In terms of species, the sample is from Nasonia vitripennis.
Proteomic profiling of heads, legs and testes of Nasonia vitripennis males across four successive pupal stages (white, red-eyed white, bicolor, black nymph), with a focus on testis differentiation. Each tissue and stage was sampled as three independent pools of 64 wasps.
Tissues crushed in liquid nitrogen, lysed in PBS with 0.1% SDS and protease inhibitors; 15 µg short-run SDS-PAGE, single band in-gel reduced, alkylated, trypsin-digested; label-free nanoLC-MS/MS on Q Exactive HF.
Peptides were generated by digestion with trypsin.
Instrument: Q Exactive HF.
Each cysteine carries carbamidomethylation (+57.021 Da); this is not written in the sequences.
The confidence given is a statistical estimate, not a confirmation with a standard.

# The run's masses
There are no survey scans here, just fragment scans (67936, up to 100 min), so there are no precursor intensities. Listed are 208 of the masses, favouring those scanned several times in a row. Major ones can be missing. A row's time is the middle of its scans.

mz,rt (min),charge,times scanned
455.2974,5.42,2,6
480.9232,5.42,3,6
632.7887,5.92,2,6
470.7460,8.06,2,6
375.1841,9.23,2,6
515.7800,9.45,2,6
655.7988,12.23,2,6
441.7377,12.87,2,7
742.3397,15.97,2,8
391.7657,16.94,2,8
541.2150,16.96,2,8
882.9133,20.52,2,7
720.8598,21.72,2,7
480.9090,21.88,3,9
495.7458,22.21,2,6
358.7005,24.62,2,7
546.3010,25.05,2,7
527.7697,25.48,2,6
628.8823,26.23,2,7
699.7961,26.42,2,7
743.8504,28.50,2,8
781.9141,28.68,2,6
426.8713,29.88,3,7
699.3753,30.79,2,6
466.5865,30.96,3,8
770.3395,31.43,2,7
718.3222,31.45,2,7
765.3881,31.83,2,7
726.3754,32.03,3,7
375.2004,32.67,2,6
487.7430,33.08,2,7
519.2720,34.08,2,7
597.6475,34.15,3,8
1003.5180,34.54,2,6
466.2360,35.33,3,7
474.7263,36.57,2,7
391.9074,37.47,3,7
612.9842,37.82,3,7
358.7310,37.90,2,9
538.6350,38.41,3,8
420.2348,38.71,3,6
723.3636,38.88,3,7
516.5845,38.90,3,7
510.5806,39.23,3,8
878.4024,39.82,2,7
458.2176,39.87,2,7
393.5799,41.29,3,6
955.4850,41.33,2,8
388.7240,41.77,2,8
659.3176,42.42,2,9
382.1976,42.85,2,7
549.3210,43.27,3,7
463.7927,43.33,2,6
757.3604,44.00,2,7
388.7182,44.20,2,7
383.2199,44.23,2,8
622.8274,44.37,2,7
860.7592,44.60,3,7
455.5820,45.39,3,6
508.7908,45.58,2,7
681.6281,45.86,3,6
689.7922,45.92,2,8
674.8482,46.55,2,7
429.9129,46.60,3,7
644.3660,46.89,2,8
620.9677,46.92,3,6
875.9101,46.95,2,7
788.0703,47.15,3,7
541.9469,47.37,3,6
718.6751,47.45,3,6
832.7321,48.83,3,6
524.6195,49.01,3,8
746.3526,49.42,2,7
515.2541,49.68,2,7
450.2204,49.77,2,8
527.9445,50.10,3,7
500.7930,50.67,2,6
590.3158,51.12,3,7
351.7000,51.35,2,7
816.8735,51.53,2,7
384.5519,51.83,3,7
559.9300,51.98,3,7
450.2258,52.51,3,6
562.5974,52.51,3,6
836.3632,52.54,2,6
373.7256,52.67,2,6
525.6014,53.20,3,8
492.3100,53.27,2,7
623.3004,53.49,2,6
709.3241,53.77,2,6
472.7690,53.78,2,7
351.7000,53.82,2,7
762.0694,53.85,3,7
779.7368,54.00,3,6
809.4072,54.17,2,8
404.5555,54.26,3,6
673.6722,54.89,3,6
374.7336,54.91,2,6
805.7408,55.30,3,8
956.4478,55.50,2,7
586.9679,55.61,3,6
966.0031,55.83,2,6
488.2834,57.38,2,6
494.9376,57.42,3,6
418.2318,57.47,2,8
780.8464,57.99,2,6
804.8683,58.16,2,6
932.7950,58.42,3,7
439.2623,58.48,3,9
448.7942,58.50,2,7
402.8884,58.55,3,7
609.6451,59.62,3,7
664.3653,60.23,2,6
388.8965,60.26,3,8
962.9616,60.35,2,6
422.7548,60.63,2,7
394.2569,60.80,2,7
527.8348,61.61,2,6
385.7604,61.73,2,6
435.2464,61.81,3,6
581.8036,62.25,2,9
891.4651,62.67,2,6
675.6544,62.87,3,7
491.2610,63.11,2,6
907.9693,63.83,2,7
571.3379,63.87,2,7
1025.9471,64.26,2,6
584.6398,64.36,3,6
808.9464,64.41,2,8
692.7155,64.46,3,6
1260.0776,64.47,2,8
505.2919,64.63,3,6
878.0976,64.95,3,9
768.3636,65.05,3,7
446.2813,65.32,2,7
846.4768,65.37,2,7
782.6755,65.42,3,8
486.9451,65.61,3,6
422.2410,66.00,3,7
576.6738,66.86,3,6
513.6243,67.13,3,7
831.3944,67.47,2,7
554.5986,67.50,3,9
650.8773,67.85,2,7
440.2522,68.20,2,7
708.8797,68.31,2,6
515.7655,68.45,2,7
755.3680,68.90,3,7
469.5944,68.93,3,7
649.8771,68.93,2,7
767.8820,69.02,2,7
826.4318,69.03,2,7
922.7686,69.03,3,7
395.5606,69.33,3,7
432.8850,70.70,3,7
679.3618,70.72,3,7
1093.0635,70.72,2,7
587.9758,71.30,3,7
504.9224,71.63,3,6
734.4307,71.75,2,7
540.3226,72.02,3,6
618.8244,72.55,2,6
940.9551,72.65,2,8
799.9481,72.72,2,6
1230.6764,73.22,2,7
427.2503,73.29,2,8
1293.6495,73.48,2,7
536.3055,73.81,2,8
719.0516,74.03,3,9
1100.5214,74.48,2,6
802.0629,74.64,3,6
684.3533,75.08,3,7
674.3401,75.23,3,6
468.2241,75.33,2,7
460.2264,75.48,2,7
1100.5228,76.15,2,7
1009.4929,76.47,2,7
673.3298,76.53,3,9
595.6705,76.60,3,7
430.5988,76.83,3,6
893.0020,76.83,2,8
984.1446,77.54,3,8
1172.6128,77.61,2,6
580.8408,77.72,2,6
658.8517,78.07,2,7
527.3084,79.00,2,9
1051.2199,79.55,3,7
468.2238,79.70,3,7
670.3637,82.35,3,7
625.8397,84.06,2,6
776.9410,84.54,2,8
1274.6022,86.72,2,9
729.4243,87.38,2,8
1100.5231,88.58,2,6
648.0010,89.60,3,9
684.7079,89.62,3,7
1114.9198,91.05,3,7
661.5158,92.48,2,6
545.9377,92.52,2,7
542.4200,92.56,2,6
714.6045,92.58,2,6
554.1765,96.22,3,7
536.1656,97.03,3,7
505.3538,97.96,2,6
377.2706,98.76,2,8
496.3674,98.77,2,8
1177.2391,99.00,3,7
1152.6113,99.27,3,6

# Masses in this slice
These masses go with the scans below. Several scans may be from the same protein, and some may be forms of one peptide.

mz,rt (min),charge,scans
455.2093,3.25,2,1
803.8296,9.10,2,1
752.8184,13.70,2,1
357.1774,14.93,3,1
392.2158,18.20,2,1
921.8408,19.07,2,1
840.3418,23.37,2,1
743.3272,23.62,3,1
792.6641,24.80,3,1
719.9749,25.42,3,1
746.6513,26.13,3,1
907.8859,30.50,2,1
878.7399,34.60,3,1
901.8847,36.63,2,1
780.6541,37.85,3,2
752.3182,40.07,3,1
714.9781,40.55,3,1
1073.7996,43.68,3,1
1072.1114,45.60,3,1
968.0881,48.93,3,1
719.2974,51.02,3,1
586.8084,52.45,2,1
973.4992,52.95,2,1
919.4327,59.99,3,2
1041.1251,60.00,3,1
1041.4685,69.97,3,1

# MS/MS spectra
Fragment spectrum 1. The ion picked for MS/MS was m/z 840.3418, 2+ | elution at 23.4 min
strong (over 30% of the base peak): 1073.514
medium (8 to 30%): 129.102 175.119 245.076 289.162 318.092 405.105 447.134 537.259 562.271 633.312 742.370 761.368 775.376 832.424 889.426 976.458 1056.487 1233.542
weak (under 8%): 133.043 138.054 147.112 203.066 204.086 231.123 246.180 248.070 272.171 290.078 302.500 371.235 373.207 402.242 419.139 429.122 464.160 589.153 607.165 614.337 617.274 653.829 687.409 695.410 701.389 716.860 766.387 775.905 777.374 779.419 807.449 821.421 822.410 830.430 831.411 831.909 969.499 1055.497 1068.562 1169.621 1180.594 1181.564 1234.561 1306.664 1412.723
Peak annotations: y1 175.119, y2 289.162, y3 402.242, y4 562.271, y5 633.312, y6 761.368, y7 889.426, y8 976.458, y9 1073.514, y9(2+) 537.259, y10 1233.542, y10(2+) 617.274, b2 203.066, b3 318.092, b4 447.134, b5 607.165, y9-18 1055.497, y9-17 1056.487, b4-18 429.122, b5-18 589.153, a4 419.139, int(DE) 245.076, int(EC) 290.078, int(DEC) 405.105, C(cam) immonium 133.043
Interpretation: SDDECPSQQACINR (almost certain, 99%)
From: Dumpy (A0A7M7QVF9)

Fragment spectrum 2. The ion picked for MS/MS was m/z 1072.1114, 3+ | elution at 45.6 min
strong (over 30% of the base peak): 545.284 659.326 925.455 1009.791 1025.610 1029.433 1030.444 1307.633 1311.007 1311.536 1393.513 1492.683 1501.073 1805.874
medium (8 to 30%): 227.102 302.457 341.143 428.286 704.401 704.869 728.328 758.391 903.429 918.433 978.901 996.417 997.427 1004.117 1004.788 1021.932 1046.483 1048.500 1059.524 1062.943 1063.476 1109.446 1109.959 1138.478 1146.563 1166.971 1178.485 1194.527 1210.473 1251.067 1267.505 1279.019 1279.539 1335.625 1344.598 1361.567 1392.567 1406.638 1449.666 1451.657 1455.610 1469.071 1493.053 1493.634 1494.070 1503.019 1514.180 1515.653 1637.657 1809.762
Peak annotations: y4 545.284, y5 659.326, y6 758.391, y7 918.433, y8 1046.483, y11 1406.638, y17(2+) 1029.433, y18(2+) 1109.446, y19(2+) 1166.971, y20(2+) 1210.473, y21(2+) 1267.505, y22(2+) 1311.007, y23(2+) 1392.567, y25(2+) 1501.073, b9 996.417, y20-64(2+) 1178.485, y22-64(2+) 1279.019, y25-64(2+) 1469.071, b9 M+1 997.427
Interpretation: VIGCYSNSDCPGEHACVNM[Oxidation]QCVNPCLR at M+1 (almost certain, 98%)
From: Dumpy (A0A7M7QVF9)

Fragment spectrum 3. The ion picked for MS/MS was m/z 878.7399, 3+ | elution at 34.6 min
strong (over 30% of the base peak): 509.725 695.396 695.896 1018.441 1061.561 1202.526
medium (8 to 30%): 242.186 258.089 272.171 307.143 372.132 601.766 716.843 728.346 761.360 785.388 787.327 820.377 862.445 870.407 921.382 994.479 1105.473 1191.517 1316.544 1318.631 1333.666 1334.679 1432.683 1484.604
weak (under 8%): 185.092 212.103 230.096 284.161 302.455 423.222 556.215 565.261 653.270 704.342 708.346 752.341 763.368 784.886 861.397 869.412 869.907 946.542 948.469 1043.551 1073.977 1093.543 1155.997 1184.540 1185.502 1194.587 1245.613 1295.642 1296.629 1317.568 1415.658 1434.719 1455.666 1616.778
Peak annotations: y2 307.143, y6 704.342, y7 761.360, y8 921.382, y9 1018.441, y9(2+) 509.725, y10 1105.473, y11 1202.526, y11(2+) 601.766, y14(2+) 787.327, b2 242.186, b10 946.542, b11 1061.561, b13 1318.631, b14 1432.683, b14(2+) 716.843, b16 1616.778, y11-17 1185.502, b11-18 1043.551, b14-17 1415.658, int(PS) 185.092, int(NP) 212.103, int(PC-28) 230.096, int(PC) 258.089, int(PCN) 372.132, int(PCNPS) 556.215, int(PPPSAD) 565.261, int(PCNPSP) 653.270
Interpretation: LKPTGPPPSADPCNPSPCGPNSVCK (highly likely, 90%)
From: Dumpy (A0A7M7QVF9)

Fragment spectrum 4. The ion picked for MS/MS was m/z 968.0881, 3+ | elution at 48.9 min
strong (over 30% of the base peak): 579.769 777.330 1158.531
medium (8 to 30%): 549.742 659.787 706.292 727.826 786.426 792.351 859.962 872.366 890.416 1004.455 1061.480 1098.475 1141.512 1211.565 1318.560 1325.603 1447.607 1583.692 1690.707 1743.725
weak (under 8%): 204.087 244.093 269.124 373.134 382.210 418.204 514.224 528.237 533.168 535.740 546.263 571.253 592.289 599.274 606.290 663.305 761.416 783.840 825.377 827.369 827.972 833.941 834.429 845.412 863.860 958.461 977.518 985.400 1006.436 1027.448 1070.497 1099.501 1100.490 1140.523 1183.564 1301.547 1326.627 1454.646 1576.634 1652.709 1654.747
Peak annotations: y3 418.204, y4 546.263, y5 706.292, y6 777.330, y7 890.416, y8 1004.455, y9 1061.480, y10 1158.531, y10(2+) 579.769, y11 1318.560, y11(2+) 659.787, y12 1447.607, y13 1576.634, y14 1690.707, b5 599.274, b7 825.377, b8 985.400, b9 1098.475, b9(2+) 549.742, b10 1211.565, b10(2+) 606.290, b11 1325.603, b11(2+) 663.305, b12 1454.646, b12(2+) 727.826, b13 1583.692, b13(2+) 792.351, b14 1743.725, b14(2+) 872.366, b17(2+) 1006.436, y10-18 1140.523, y10-17 1141.512, y10-17(2+) 571.253, y11-17 1301.547, b13-17(2+) 783.840, b14-17(2+) 863.860, a10 1183.564, int(NE) 244.093, int(PGN) 269.124, int(NEE) 373.134, int(PGNL) 382.210, int(PNCR) 528.237, int(NEEC) 533.168
Interpretation: APNCRPECLINEECPGNLACQNER at M+1 (almost certain, 99%)
From: Dumpy (A0A7M7QVF9)

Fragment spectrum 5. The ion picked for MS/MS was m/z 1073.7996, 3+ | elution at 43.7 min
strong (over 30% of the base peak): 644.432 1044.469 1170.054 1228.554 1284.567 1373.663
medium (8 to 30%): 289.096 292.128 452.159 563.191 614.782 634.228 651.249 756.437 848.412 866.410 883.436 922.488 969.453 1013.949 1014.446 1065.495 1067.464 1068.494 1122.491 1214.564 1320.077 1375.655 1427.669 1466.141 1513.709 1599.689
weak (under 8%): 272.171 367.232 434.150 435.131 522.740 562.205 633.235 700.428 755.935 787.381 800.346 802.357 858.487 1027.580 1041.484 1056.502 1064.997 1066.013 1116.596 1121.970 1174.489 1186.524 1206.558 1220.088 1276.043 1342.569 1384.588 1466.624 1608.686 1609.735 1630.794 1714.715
Peak annotations: y7 787.381, y9 1044.469, y9(2+) 522.740, y11 1228.554, y11(2+) 614.782, y14 1599.689, y14(2+) 800.346, y15 1714.715, y18(2+) 1013.949, y20(2+) 1121.970, y21(2+) 1186.524, y23(2+) 1284.567, y24(2+) 1320.077, b2 289.096, b3 452.159, b5 651.249, y23-17(2+) 1276.043, b3-18 434.150, b3-17 435.131, b4-18 562.205, b4-17 563.191, b5-18 633.235, b5-17 634.228, b10-18 1174.489, p-18(3+) 1067.464, y18(2+) M+1 1014.446
Interpretation: QCYQAPVESEPSKDPCNPSPCGPNALCR at M+1 (highly likely, 90%)
From: Dumpy (A0A7M7QVF9)

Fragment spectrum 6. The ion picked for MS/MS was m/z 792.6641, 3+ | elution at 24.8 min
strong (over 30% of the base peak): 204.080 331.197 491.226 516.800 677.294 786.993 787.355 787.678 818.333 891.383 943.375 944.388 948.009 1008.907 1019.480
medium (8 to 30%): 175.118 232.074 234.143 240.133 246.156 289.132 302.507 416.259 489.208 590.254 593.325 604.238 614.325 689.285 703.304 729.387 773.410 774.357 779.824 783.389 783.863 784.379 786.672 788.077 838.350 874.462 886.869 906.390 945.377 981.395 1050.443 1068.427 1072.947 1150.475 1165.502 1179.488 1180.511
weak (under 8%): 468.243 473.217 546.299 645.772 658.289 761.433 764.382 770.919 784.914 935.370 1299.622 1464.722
Peak annotations: y2 234.143, y3 331.197, y4 491.226, y6 677.294, y8 891.383, y9 1019.480, y10(2+) 590.254, y13(2+) 779.824, y15(2+) 886.869, y16(2+) 944.388, y17(2+) 1008.907, y18(2+) 1072.947, b2 232.074, b4 489.208, b5 604.238, b6 703.304, b7 818.333, b8 981.395, b9 1068.427, b16(2+) 943.375, y4-18 473.217, y11-18(2+) 645.772, y12-18(2+) 689.285, y16-18(2+) 935.370, a2 204.080, p-17(3+) 786.993, int(CK) 289.132
Interpretation: CAKEDVDYSECKVDADCPSK (almost certain, 99%)
From: Dumpy (A0A7M7QVF9)

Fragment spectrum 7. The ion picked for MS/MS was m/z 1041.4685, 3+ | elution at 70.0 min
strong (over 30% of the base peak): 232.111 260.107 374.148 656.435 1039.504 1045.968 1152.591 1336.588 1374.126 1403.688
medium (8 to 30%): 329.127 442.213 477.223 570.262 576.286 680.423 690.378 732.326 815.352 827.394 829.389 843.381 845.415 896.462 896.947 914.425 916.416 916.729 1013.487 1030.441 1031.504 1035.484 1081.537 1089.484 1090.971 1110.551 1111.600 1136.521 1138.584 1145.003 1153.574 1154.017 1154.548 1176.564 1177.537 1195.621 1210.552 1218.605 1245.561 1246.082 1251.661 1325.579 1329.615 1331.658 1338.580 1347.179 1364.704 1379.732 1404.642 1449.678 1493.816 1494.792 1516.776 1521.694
Peak annotations: y4 477.223, y5 576.286, y7 827.394, y8 914.425, y9 1013.487, y10 1176.564, y11 1336.588, y12 1449.678, y18(2+) 1045.968, y19(2+) 1089.484, y22(2+) 1245.561, y23(2+) 1325.579, y24(2+) 1374.126, y24(3+) 916.416, b2 260.107, b3 374.148, b7 815.352, b9 1030.441, y20-17(2+) 1145.003, a2 232.111, int(PCA) 329.127, int(PCAI) 442.213
Interpretation: CVNPCAIQSPCAQNAICYVSNHVAACR at M+2 (almost certain, 99%)
From: Dumpy (A0A7M7QVF9)

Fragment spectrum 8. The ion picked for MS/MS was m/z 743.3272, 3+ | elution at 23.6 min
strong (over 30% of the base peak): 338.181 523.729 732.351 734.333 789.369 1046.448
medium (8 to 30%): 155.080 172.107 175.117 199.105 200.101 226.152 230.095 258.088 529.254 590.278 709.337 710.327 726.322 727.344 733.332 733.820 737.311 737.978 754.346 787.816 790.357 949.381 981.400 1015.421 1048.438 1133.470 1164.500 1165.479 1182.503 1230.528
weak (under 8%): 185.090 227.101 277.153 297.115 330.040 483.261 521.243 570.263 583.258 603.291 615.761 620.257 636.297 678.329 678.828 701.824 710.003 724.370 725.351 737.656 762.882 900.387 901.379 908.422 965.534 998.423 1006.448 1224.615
Peak annotations: y1 175.117, y4 521.243, y6 732.351, y7 789.369, y8 949.381, y9 1046.448, y9(2+) 523.729, y10 1133.470, y11 1230.528, y11(2+) 615.761, y14(2+) 787.816, y16(2+) 900.387, b2 200.101, b9 998.423, b11 1182.503, b3-18 297.115, b6-18 636.297, b7-17 734.333, b9-17 981.400, b11-18 1164.500, b11-17 1165.479, b11-17(2+) 583.258, a2 172.107, p-18(3+) 737.311, p-17(3+) 737.656, int(GP) 155.080, int(SP) 185.090, int(PK) 226.152, int(PC-28) 230.095, int(PC) 258.088, int(PKPCS) 570.263
Interpretation: QADNPKPCSPSPCGPNSVCR (almost certain, 99%)
From: Dumpy (A0A7M7QVF9)

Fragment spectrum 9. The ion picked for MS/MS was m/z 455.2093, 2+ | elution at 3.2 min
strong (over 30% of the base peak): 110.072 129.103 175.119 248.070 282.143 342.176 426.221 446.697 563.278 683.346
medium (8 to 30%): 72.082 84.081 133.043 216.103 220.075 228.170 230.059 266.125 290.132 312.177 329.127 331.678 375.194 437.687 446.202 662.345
Peak annotations: y1 175.119, y2 312.177, y3 426.221, y4 563.278, y4(2+) 282.143, y5 662.345, y5(2+) 331.678, y6(2+) 375.194, b2 248.070, b2-18 230.059, b3-18 329.127, a1 133.043, a2 220.075, p-18(2+) 446.202, p-17(2+) 446.697, V immonium 72.082, H immonium 110.072
Interpretation: CSVHNHR (almost certain, 99%)
From: Dumpy (A0A7M7QVF9)

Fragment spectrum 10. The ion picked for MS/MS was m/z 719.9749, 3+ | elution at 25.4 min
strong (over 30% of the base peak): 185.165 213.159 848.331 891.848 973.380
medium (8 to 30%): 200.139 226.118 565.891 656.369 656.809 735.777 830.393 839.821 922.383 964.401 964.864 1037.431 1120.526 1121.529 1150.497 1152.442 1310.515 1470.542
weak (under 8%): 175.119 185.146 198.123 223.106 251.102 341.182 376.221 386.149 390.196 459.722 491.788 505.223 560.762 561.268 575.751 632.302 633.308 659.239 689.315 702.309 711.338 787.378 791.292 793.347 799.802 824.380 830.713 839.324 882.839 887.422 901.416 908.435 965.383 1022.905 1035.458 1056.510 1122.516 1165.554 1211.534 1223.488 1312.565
Peak annotations: y3 390.196, y4 505.223, y5 633.308, y6 793.347, y7 922.383, y8 1037.431, y9 1152.442, y10 1223.488, y11 1310.515, y12 1470.542, y12(2+) 735.777, y13(2+) 799.802, y14(2+) 848.331, y15(2+) 891.848, y16(2+) 973.380, y17(2+) 1022.905, b2 213.159, b3 376.221, y13-17(2+) 791.292, y14-18(2+) 839.324, y14-17(2+) 839.821, y15-18(2+) 882.839, y16-17(2+) 964.864, b7-18 830.393, a2 185.165, int(PQ-28) 198.123, int(YS-28) 223.106, int(PQ) 226.118, int(YS) 251.102, int(PQC) 386.149, int(PQCSAD) 659.239
Interpretation: IVYSPQCSADDECKDNEK (almost certain, 99%)
From: Dumpy (A0A7M7QVF9)

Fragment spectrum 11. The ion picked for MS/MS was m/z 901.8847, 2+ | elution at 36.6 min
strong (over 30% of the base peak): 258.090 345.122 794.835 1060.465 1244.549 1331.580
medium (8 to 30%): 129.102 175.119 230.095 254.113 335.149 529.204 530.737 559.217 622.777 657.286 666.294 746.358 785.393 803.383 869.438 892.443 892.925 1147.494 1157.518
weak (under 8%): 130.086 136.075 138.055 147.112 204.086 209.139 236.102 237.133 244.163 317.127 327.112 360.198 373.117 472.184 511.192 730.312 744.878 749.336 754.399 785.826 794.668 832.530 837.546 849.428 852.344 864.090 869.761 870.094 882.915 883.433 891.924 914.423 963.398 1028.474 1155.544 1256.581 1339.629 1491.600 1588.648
Peak annotations: y1 175.119, y2 335.149, y6 746.358, y7 803.383, y9 1060.465, y9(2+) 530.737, y10 1147.494, y11 1244.549, y11(2+) 622.777, y12 1331.580, y12(2+) 666.294, y13 1491.600, y14(2+) 794.835, y15(2+) 852.344, b4 472.184, b5 559.217, y12-18(2+) 657.286, y14-18(2+) 785.826, int(PC-28) 230.095, int(PC) 258.090, int(PCS-18) 327.112, int(PCS) 345.122, int(DPC) 373.117, int(PCSPS) 529.204
Interpretation: VDPCSPSPCGPNSICR (almost certain, 99%)
From: Dumpy (A0A7M7QVF9)

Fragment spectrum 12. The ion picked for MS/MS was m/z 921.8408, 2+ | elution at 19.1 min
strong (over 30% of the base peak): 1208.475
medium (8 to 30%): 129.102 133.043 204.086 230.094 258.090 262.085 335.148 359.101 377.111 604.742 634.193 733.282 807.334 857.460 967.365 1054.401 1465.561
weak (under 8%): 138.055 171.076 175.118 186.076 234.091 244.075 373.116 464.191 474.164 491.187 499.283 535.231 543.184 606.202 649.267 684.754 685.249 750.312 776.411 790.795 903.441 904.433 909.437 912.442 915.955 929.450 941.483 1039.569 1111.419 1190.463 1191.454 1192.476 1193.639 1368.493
Peak annotations: y1 175.118, y2 335.148, y3 464.191, y4 535.231, y5 649.267, y6 750.312, y7 807.334, y8 967.365, y9 1054.401, y10 1111.419, y11 1208.475, y11(2+) 604.742, y12 1368.493, y12(2+) 684.754, y13 1465.561, y13(2+) 733.282, y14(2+) 790.795, b2 262.085, b3 377.111, b4 474.164, b5 634.193, y11-18 1190.463, y11-17 1191.454, b2-18 244.075, b3-18 359.101, a1 133.043, a2 234.091, a5 606.202, int(PC-28) 230.094, int(PC) 258.090, int(DPC) 373.116
Interpretation: CTDPCPGSCGTNAECR at M+1 (almost certain, 99%)
From: Dumpy (A0A7M7QVF9)

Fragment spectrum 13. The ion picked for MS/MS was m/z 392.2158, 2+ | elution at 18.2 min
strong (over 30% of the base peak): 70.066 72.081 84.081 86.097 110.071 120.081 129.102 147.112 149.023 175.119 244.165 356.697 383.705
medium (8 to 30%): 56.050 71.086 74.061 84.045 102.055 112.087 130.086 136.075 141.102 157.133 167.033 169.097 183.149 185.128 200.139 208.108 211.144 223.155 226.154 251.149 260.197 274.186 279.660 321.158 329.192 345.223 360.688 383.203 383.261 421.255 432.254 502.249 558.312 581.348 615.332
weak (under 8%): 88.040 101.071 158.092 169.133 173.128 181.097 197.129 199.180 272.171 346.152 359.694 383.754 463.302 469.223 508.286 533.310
Peak annotations: y1 147.112, y2 244.165, y4 502.249, y5 615.332, y6(2+) 356.697, b2 169.097, y1-18 129.102, y1-17 130.086, y2-18 226.154, a2 141.102, p-17(2+) 383.705, P immonium 70.066, E-18 immonium 84.045, K-17 immonium 84.081, L/I immonium 86.097, E immonium 102.055
Interpretation: APIEEPK (almost certain, 98%)
From: Dumpy (A0A7M7QVF9)

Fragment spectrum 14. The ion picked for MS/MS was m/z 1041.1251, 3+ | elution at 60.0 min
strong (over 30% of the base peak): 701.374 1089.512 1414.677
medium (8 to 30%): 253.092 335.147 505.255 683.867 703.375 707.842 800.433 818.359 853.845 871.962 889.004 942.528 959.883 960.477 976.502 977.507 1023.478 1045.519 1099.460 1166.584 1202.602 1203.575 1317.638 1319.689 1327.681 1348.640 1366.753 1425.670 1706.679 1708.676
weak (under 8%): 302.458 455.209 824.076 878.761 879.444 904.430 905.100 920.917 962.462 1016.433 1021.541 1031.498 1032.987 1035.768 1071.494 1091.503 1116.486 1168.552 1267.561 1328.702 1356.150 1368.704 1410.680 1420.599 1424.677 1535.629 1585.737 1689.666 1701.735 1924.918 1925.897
Peak annotations: y2 335.147, y4 505.255, y6 701.374, y7 800.433, y8 960.477, y9 1089.512, y10 1202.602, y11 1317.638, y12 1414.677, y12(2+) 707.842, y14 1585.737, b2 253.092, b9 1099.460, b12 1420.599, b13 1535.629, b15 1706.679, b15(2+) 853.845, b17(2+) 959.883, b18(2+) 1016.433, y9-18 1071.494, b15-17 1689.666, int(PDIE) 455.209
Interpretation: DHKPTCSCITGYDGNPDIECVPVGICR at M+1 (almost certain, 99%)
From: Dumpy (A0A7M7QVF9)

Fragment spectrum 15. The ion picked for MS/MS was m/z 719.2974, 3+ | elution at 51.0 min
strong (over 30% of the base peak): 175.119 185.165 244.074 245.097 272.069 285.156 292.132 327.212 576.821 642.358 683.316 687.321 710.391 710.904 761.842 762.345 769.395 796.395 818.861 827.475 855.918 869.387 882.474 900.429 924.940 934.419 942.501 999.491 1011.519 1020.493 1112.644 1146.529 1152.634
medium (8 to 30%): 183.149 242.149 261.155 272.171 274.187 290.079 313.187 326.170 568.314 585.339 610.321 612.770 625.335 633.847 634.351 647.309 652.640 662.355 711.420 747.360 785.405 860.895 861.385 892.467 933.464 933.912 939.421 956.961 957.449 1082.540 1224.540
Peak annotations: y6 683.316, y7 796.395, y8 933.464, y9 1020.493, y11(2+) 647.309, y13(2+) 761.842, y14(2+) 818.861, y15(2+) 869.387, y16(2+) 933.912, b2 290.079, b2-18 272.069, y13(2+) M+1 762.345, y16(2+) M+1 934.419
Interpretation: ECETNNDCLSHLACTGFK (almost certain, 99%)
From: Dumpy (A0A7M7QVF9)

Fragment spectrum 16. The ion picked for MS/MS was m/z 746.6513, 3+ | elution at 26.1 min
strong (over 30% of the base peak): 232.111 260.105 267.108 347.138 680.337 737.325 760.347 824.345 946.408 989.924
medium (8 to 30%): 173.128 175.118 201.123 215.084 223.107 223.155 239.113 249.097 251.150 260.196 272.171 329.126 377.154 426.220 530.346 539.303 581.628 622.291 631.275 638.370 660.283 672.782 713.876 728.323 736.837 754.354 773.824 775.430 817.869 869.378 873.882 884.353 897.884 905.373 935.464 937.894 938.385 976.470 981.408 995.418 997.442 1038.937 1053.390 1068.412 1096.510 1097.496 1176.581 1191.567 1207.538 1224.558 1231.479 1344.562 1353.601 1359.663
Peak annotations: y1 175.118, y3 426.220, y4 539.303, y5 638.370, y6 775.430, y7 935.464, y10 1191.567, y12 1359.663, y12(2+) 680.337, y13(2+) 760.347, y14(2+) 817.869, y15(2+) 897.884, y16(2+) 946.408, y16(3+) 631.275, y17(2+) 989.924, y17(3+) 660.283, b2 260.105, b3 347.138, y16-17(2+) 937.894, y17-17(2+) 981.408, b3-18 329.126, a2 232.111
Interpretation: CVSPCDCPAGAQCHVLNHR (almost certain, 99%)
From: Dumpy (A0A7M7QVF9)
Another precursor seems to contribute: HEQNIDCGGGYIK (2+), giving y2 260.196, b2 267.108, b5 622.291, y7 754.354, y8 869.378, b10 1068.412, y10 1096.510, y11 1224.558, b11 1231.479, b12 1344.562, y12 1353.601

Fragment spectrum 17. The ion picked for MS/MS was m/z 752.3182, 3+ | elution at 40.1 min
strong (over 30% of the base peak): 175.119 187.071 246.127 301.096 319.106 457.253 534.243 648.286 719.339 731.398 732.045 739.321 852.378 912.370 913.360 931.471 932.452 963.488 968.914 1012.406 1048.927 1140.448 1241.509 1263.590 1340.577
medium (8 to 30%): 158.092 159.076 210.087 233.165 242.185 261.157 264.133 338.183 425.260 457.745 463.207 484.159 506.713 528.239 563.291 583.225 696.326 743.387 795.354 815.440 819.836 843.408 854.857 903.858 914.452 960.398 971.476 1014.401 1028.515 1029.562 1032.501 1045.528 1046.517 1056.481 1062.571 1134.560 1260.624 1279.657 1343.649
Peak annotations: y1 175.119, y3 463.207, y4 534.243, y5 648.286, y6 795.354, y7 852.378, y8 1012.406, y8(2+) 506.713, y10 1241.509, y11 1340.577, y12(2+) 739.321, y14(2+) 854.857, y15(2+) 912.370, y16(2+) 968.914, y17(2+) 1048.927, b2 159.076, b3 319.106, b9 1014.401, y1-17 158.092, y15-17(2+) 903.858, y16-17(2+) 960.398, b3-18 301.096, int(DA) 187.071, int(HVT) 338.183, int(DACH) 484.159
Interpretation: GTCIDACHVTQCGFNAQCR (highly likely, 90%)
From: Dumpy (A0A7M7QVF9)

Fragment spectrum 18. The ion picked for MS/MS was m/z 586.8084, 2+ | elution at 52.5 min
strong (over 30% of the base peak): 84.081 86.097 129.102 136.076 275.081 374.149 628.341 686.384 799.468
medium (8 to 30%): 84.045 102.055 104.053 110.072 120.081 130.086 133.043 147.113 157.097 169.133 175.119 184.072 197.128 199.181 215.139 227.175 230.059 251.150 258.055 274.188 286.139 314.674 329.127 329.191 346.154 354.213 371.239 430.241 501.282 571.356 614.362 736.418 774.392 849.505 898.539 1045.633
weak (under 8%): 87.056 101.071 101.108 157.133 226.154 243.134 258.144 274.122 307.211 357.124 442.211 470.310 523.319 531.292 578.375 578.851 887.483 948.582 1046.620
Peak annotations: y1 175.119, y2 274.188, y3 371.239, y4 470.310, y5 571.356, y6 686.384, y7 799.468, y8 898.539, b2 275.081, b3 374.149, y3-17 354.213, b2-17 258.055, b3-17 357.124, a1 133.043, a3 346.154, L/I immonium 86.097, N immonium 87.056
Interpretation: CNVLDTVPVR (almost certain, 99%)
From: Dumpy (A0A7M7QVF9)

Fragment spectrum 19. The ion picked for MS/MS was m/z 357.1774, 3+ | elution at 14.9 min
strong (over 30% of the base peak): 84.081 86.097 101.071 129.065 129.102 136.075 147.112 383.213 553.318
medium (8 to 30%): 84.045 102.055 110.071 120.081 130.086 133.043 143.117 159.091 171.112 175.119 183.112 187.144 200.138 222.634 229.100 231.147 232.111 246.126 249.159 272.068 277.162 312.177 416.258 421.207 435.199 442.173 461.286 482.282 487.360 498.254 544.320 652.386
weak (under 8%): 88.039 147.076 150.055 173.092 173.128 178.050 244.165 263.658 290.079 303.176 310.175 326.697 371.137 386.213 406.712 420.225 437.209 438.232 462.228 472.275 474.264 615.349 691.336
Peak annotations: y1 175.119, y2 312.177, y3 383.213, y4 482.282, y5 553.318, y5(2+) 277.162, y6 652.386, y6(2+) 326.697, y7(2+) 406.712, b2 129.065, y8-18(2+) 462.228, a2 101.071, E-18 immonium 84.045, E immonium 102.055, H immonium 110.071, C(cam) immonium 133.043
Interpretation: GAECVAVAHR (almost certain, 99%)
From: Dumpy (A0A7M7QVF9)

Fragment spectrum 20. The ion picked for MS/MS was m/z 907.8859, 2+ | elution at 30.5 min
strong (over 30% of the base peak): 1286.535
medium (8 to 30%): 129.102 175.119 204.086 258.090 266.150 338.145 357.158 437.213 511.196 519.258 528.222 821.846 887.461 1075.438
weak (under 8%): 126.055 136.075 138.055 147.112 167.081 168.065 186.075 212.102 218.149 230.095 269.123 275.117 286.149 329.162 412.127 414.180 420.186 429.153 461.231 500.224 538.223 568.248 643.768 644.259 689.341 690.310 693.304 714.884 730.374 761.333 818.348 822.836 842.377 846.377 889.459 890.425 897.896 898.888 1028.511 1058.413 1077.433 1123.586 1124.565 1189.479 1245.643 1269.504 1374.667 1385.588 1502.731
Peak annotations: y1 175.119, y6 761.333, y7 818.348, y9 1075.438, y9(2+) 538.223, y10 1189.479, y11 1286.535, y11(2+) 643.768, y12 1385.588, y12(2+) 693.304, y14(2+) 821.846, b3 269.123, b4 429.153, b5 528.222, y9-17 1058.413, y11-17 1269.504, b4-17 412.127, b5-17 511.196, a5 500.224, int(NP) 212.102, int(PC-28) 230.095, int(PC) 258.090, int(PCV) 357.158
Interpretation: GNPCVPNPCGPNSQCR at M+1 (almost certain, 99%)
From: Dumpy (A0A7M7QVF9)

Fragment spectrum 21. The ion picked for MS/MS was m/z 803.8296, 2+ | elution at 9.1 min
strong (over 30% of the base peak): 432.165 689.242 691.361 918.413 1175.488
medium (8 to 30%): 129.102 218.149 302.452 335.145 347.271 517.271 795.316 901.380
Peak annotations: y2 218.149, y5 517.271, y9 918.413, y11 1175.488, b3 432.165, b5 689.242, y1-18 129.102, y9-17 901.380, p-17(2+) 795.316
Interpretation: CRDPCPGSCGQNAK (highly likely, 90%)
From: Dumpy (A0A7M7QVF9)

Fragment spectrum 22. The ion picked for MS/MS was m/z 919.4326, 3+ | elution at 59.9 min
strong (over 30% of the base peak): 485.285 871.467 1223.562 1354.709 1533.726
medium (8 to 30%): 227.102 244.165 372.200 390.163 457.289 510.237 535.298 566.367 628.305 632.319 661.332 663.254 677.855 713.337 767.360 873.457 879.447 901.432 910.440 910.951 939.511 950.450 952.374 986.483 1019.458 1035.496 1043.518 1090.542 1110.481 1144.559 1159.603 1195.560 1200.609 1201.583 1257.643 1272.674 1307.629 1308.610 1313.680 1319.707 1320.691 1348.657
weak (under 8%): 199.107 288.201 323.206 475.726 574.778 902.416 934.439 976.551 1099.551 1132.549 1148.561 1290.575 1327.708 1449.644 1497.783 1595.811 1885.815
Peak annotations: y2 244.165, y6 661.332, y8 871.467, y10 1043.518, y11 1144.559, y12 1307.629, y14 1533.726, y14(2+) 767.360, y18(2+) 1019.458, b5 535.298, b9 950.450, b9(2+) 475.726, b10 1110.481, b11 1223.562, b13 1449.644, b17 1885.815, a11 1195.560, int(PEY) 390.163
Interpretation: VINHAPSCACLPEYTGDPITGCVPK (almost certain, 99%)
From: Dumpy (A0A7M7QVF9)

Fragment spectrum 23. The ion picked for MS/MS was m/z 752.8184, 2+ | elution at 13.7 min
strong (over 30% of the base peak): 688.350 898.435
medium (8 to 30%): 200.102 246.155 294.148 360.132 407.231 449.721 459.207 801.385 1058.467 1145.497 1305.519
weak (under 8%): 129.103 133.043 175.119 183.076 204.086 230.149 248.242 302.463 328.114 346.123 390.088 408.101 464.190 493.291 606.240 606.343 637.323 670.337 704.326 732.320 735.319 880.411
Peak annotations: y1 175.119, y2 246.155, y7 704.326, y8 801.385, y9 898.435, y9(2+) 449.721, y10 1058.467, y11 1145.497, y12 1305.519, b2 200.102, b3 360.132, b2-17 183.076, int(CSC-18) 390.088, int(CSC) 408.101, C(cam) immonium 133.043
Interpretation: AQCSCPPGTQGDAR (almost certain, 99%)
From: Dumpy (A0A7M7QVF9)

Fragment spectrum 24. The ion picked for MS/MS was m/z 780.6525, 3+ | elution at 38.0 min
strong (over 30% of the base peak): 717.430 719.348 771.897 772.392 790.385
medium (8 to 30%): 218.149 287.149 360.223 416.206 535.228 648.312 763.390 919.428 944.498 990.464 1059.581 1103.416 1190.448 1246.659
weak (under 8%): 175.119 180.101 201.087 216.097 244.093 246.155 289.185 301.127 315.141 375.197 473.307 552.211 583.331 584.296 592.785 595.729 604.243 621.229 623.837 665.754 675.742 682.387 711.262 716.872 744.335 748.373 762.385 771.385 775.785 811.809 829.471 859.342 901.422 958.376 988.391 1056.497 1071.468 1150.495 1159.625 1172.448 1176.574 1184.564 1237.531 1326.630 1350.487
Peak annotations: y1 175.119, y2 246.155, y3 375.197, y4 535.228, y5 648.312, y6 719.348, y7 790.385, y8 919.428, y9 990.464, y10 1150.495, y11 1237.531, b3 416.206, b5 584.296, b8 988.391, b9 1103.416, b9(2+) 552.211, b10 1190.448, b10(2+) 595.729, b11 1350.487, b11(2+) 675.742, b12(2+) 711.262, b13(2+) 775.785, y8-18 901.422, b10-18 1172.448, int(AE) 201.087
Interpretation: VCRPACDEDSCAEAAICEAR (almost certain, 99%)
From: Dumpy (A0A7M7QVF9)
Another precursor seems to contribute: QWSSKDNEIIAAAK (2+), giving y2 218.149, y3 289.185, y4 360.223, y5 473.307, y8 829.471, y9 944.498, y11 1159.625, y12 1246.659

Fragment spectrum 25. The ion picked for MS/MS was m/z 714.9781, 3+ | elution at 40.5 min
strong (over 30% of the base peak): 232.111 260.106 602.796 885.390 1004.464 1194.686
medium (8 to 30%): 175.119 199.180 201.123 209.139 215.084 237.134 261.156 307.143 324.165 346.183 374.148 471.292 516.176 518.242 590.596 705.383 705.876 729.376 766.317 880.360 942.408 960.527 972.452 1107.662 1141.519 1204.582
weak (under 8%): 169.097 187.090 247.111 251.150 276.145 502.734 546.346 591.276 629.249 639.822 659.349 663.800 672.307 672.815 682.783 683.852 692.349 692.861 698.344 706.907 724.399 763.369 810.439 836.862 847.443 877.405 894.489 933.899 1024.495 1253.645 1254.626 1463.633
Peak annotations: none
Interpretation: no peptide assigned

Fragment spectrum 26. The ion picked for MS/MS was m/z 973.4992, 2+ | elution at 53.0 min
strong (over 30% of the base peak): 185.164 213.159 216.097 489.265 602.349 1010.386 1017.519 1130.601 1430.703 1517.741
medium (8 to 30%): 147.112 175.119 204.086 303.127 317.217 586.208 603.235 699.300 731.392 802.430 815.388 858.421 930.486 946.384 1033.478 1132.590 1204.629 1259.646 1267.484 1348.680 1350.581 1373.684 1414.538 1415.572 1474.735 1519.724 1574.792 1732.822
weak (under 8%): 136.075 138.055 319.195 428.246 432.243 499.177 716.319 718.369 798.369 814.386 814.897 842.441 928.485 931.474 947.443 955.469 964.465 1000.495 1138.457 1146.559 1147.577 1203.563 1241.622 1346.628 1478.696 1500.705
Peak annotations: y1 147.112, y3 317.217, y4 432.243, y5 489.265, y6 602.349, y7 731.392, y8 802.430, y9 930.486, y10 1017.519, y11 1130.601, y12 1259.646, y13 1373.684, y14 1430.703, y15 1517.741, y17 1732.822, b2 213.159, b4 428.246, b8 815.388, y10-17 1000.495, y12-18 1241.622, y15-17 1500.705, a2 185.164, int(SQ) 216.097, int(SQS) 303.127
Interpretation: IVSQSGNEISQAEIGDGLK at M+1 (almost certain, 99%)
From: Dumpy (A0A7M7QVF9)

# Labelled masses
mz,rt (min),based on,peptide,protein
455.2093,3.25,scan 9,CSVHNHR,Dumpy (A0A7M7QVF9)
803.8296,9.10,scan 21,CRDPCPGSCGQNAK,Dumpy (A0A7M7QVF9)
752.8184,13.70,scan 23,AQCSCPPGTQGDAR,Dumpy (A0A7M7QVF9)
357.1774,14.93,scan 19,GAECVAVAHR,Dumpy (A0A7M7QVF9)
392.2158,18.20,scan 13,APIEEPK,Dumpy (A0A7M7QVF9)
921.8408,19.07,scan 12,CTDPCPGSCGTNAECR at M+1,Dumpy (A0A7M7QVF9)
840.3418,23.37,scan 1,SDDECPSQQACINR,Dumpy (A0A7M7QVF9)
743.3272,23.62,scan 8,QADNPKPCSPSPCGPNSVCR,Dumpy (A0A7M7QVF9)
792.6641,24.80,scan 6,CAKEDVDYSECKVDADCPSK,Dumpy (A0A7M7QVF9)
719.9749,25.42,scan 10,IVYSPQCSADDECKDNEK,Dumpy (A0A7M7QVF9)
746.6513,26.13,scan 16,CVSPCDCPAGAQCHVLNHR,Dumpy (A0A7M7QVF9)
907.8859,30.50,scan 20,GNPCVPNPCGPNSQCR at M+1,Dumpy (A0A7M7QVF9)
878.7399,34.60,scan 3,LKPTGPPPSADPCNPSPCGPNSVCK,Dumpy (A0A7M7QVF9)
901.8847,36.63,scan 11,VDPCSPSPCGPNSICR,Dumpy (A0A7M7QVF9)
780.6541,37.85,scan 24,VCRPACDEDSCAEAAICEAR,Dumpy (A0A7M7QVF9)
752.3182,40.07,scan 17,GTCIDACHVTQCGFNAQCR,Dumpy (A0A7M7QVF9)
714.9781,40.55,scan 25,not assigned,-
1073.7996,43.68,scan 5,QCYQAPVESEPSKDPCNPSPCGPNALCR at M+1,Dumpy (A0A7M7QVF9)
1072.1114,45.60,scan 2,VIGCYSNSDCPGEHACVNM[Oxidation]QCVNPCLR at M+1,Dumpy (A0A7M7QVF9)
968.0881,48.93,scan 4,APNCRPECLINEECPGNLACQNER at M+1,Dumpy (A0A7M7QVF9)
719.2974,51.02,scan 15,ECETNNDCLSHLACTGFK,Dumpy (A0A7M7QVF9)
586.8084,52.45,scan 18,CNVLDTVPVR,Dumpy (A0A7M7QVF9)
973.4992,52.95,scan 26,IVSQSGNEISQAEIGDGLK at M+1,Dumpy (A0A7M7QVF9)
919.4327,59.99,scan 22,VINHAPSCACLPEYTGDPITGCVPK,Dumpy (A0A7M7QVF9)
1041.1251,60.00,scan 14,DHKPTCSCITGYDGNPDIECVPVGICR at M+1,Dumpy (A0A7M7QVF9)
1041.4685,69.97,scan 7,CVNPCAIQSPCAQNAICYVSNHVAACR at M+2,Dumpy (A0A7M7QVF9)

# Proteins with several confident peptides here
- Scans 1, 2, 3, 4, 5, 6, 7, 8, 9, 10, 11, 12, 13, 14, 15, 16, 17, 18, 19, 20, 21, 22, 23, 24 and 26: 25 peptides of Dumpy (A0A7M7QVF9). These scans cover residues 4405-4411, 4690-4713, 4838-4862, 4977-4992, 5127-5144, 5497-5521, 5822-5837, 6190-6203, 9459-9474, 12927-12954, 13769-13788, 14088-14094, 14431-14449, 14466-14485, 14703-14726, 14752-14771, 14867-14884, 14888-14906, 15143-15169, 15229-15238, 15382-15408, 15553-15579, 15703-15716 and 15950-15968 of its 16196 residues.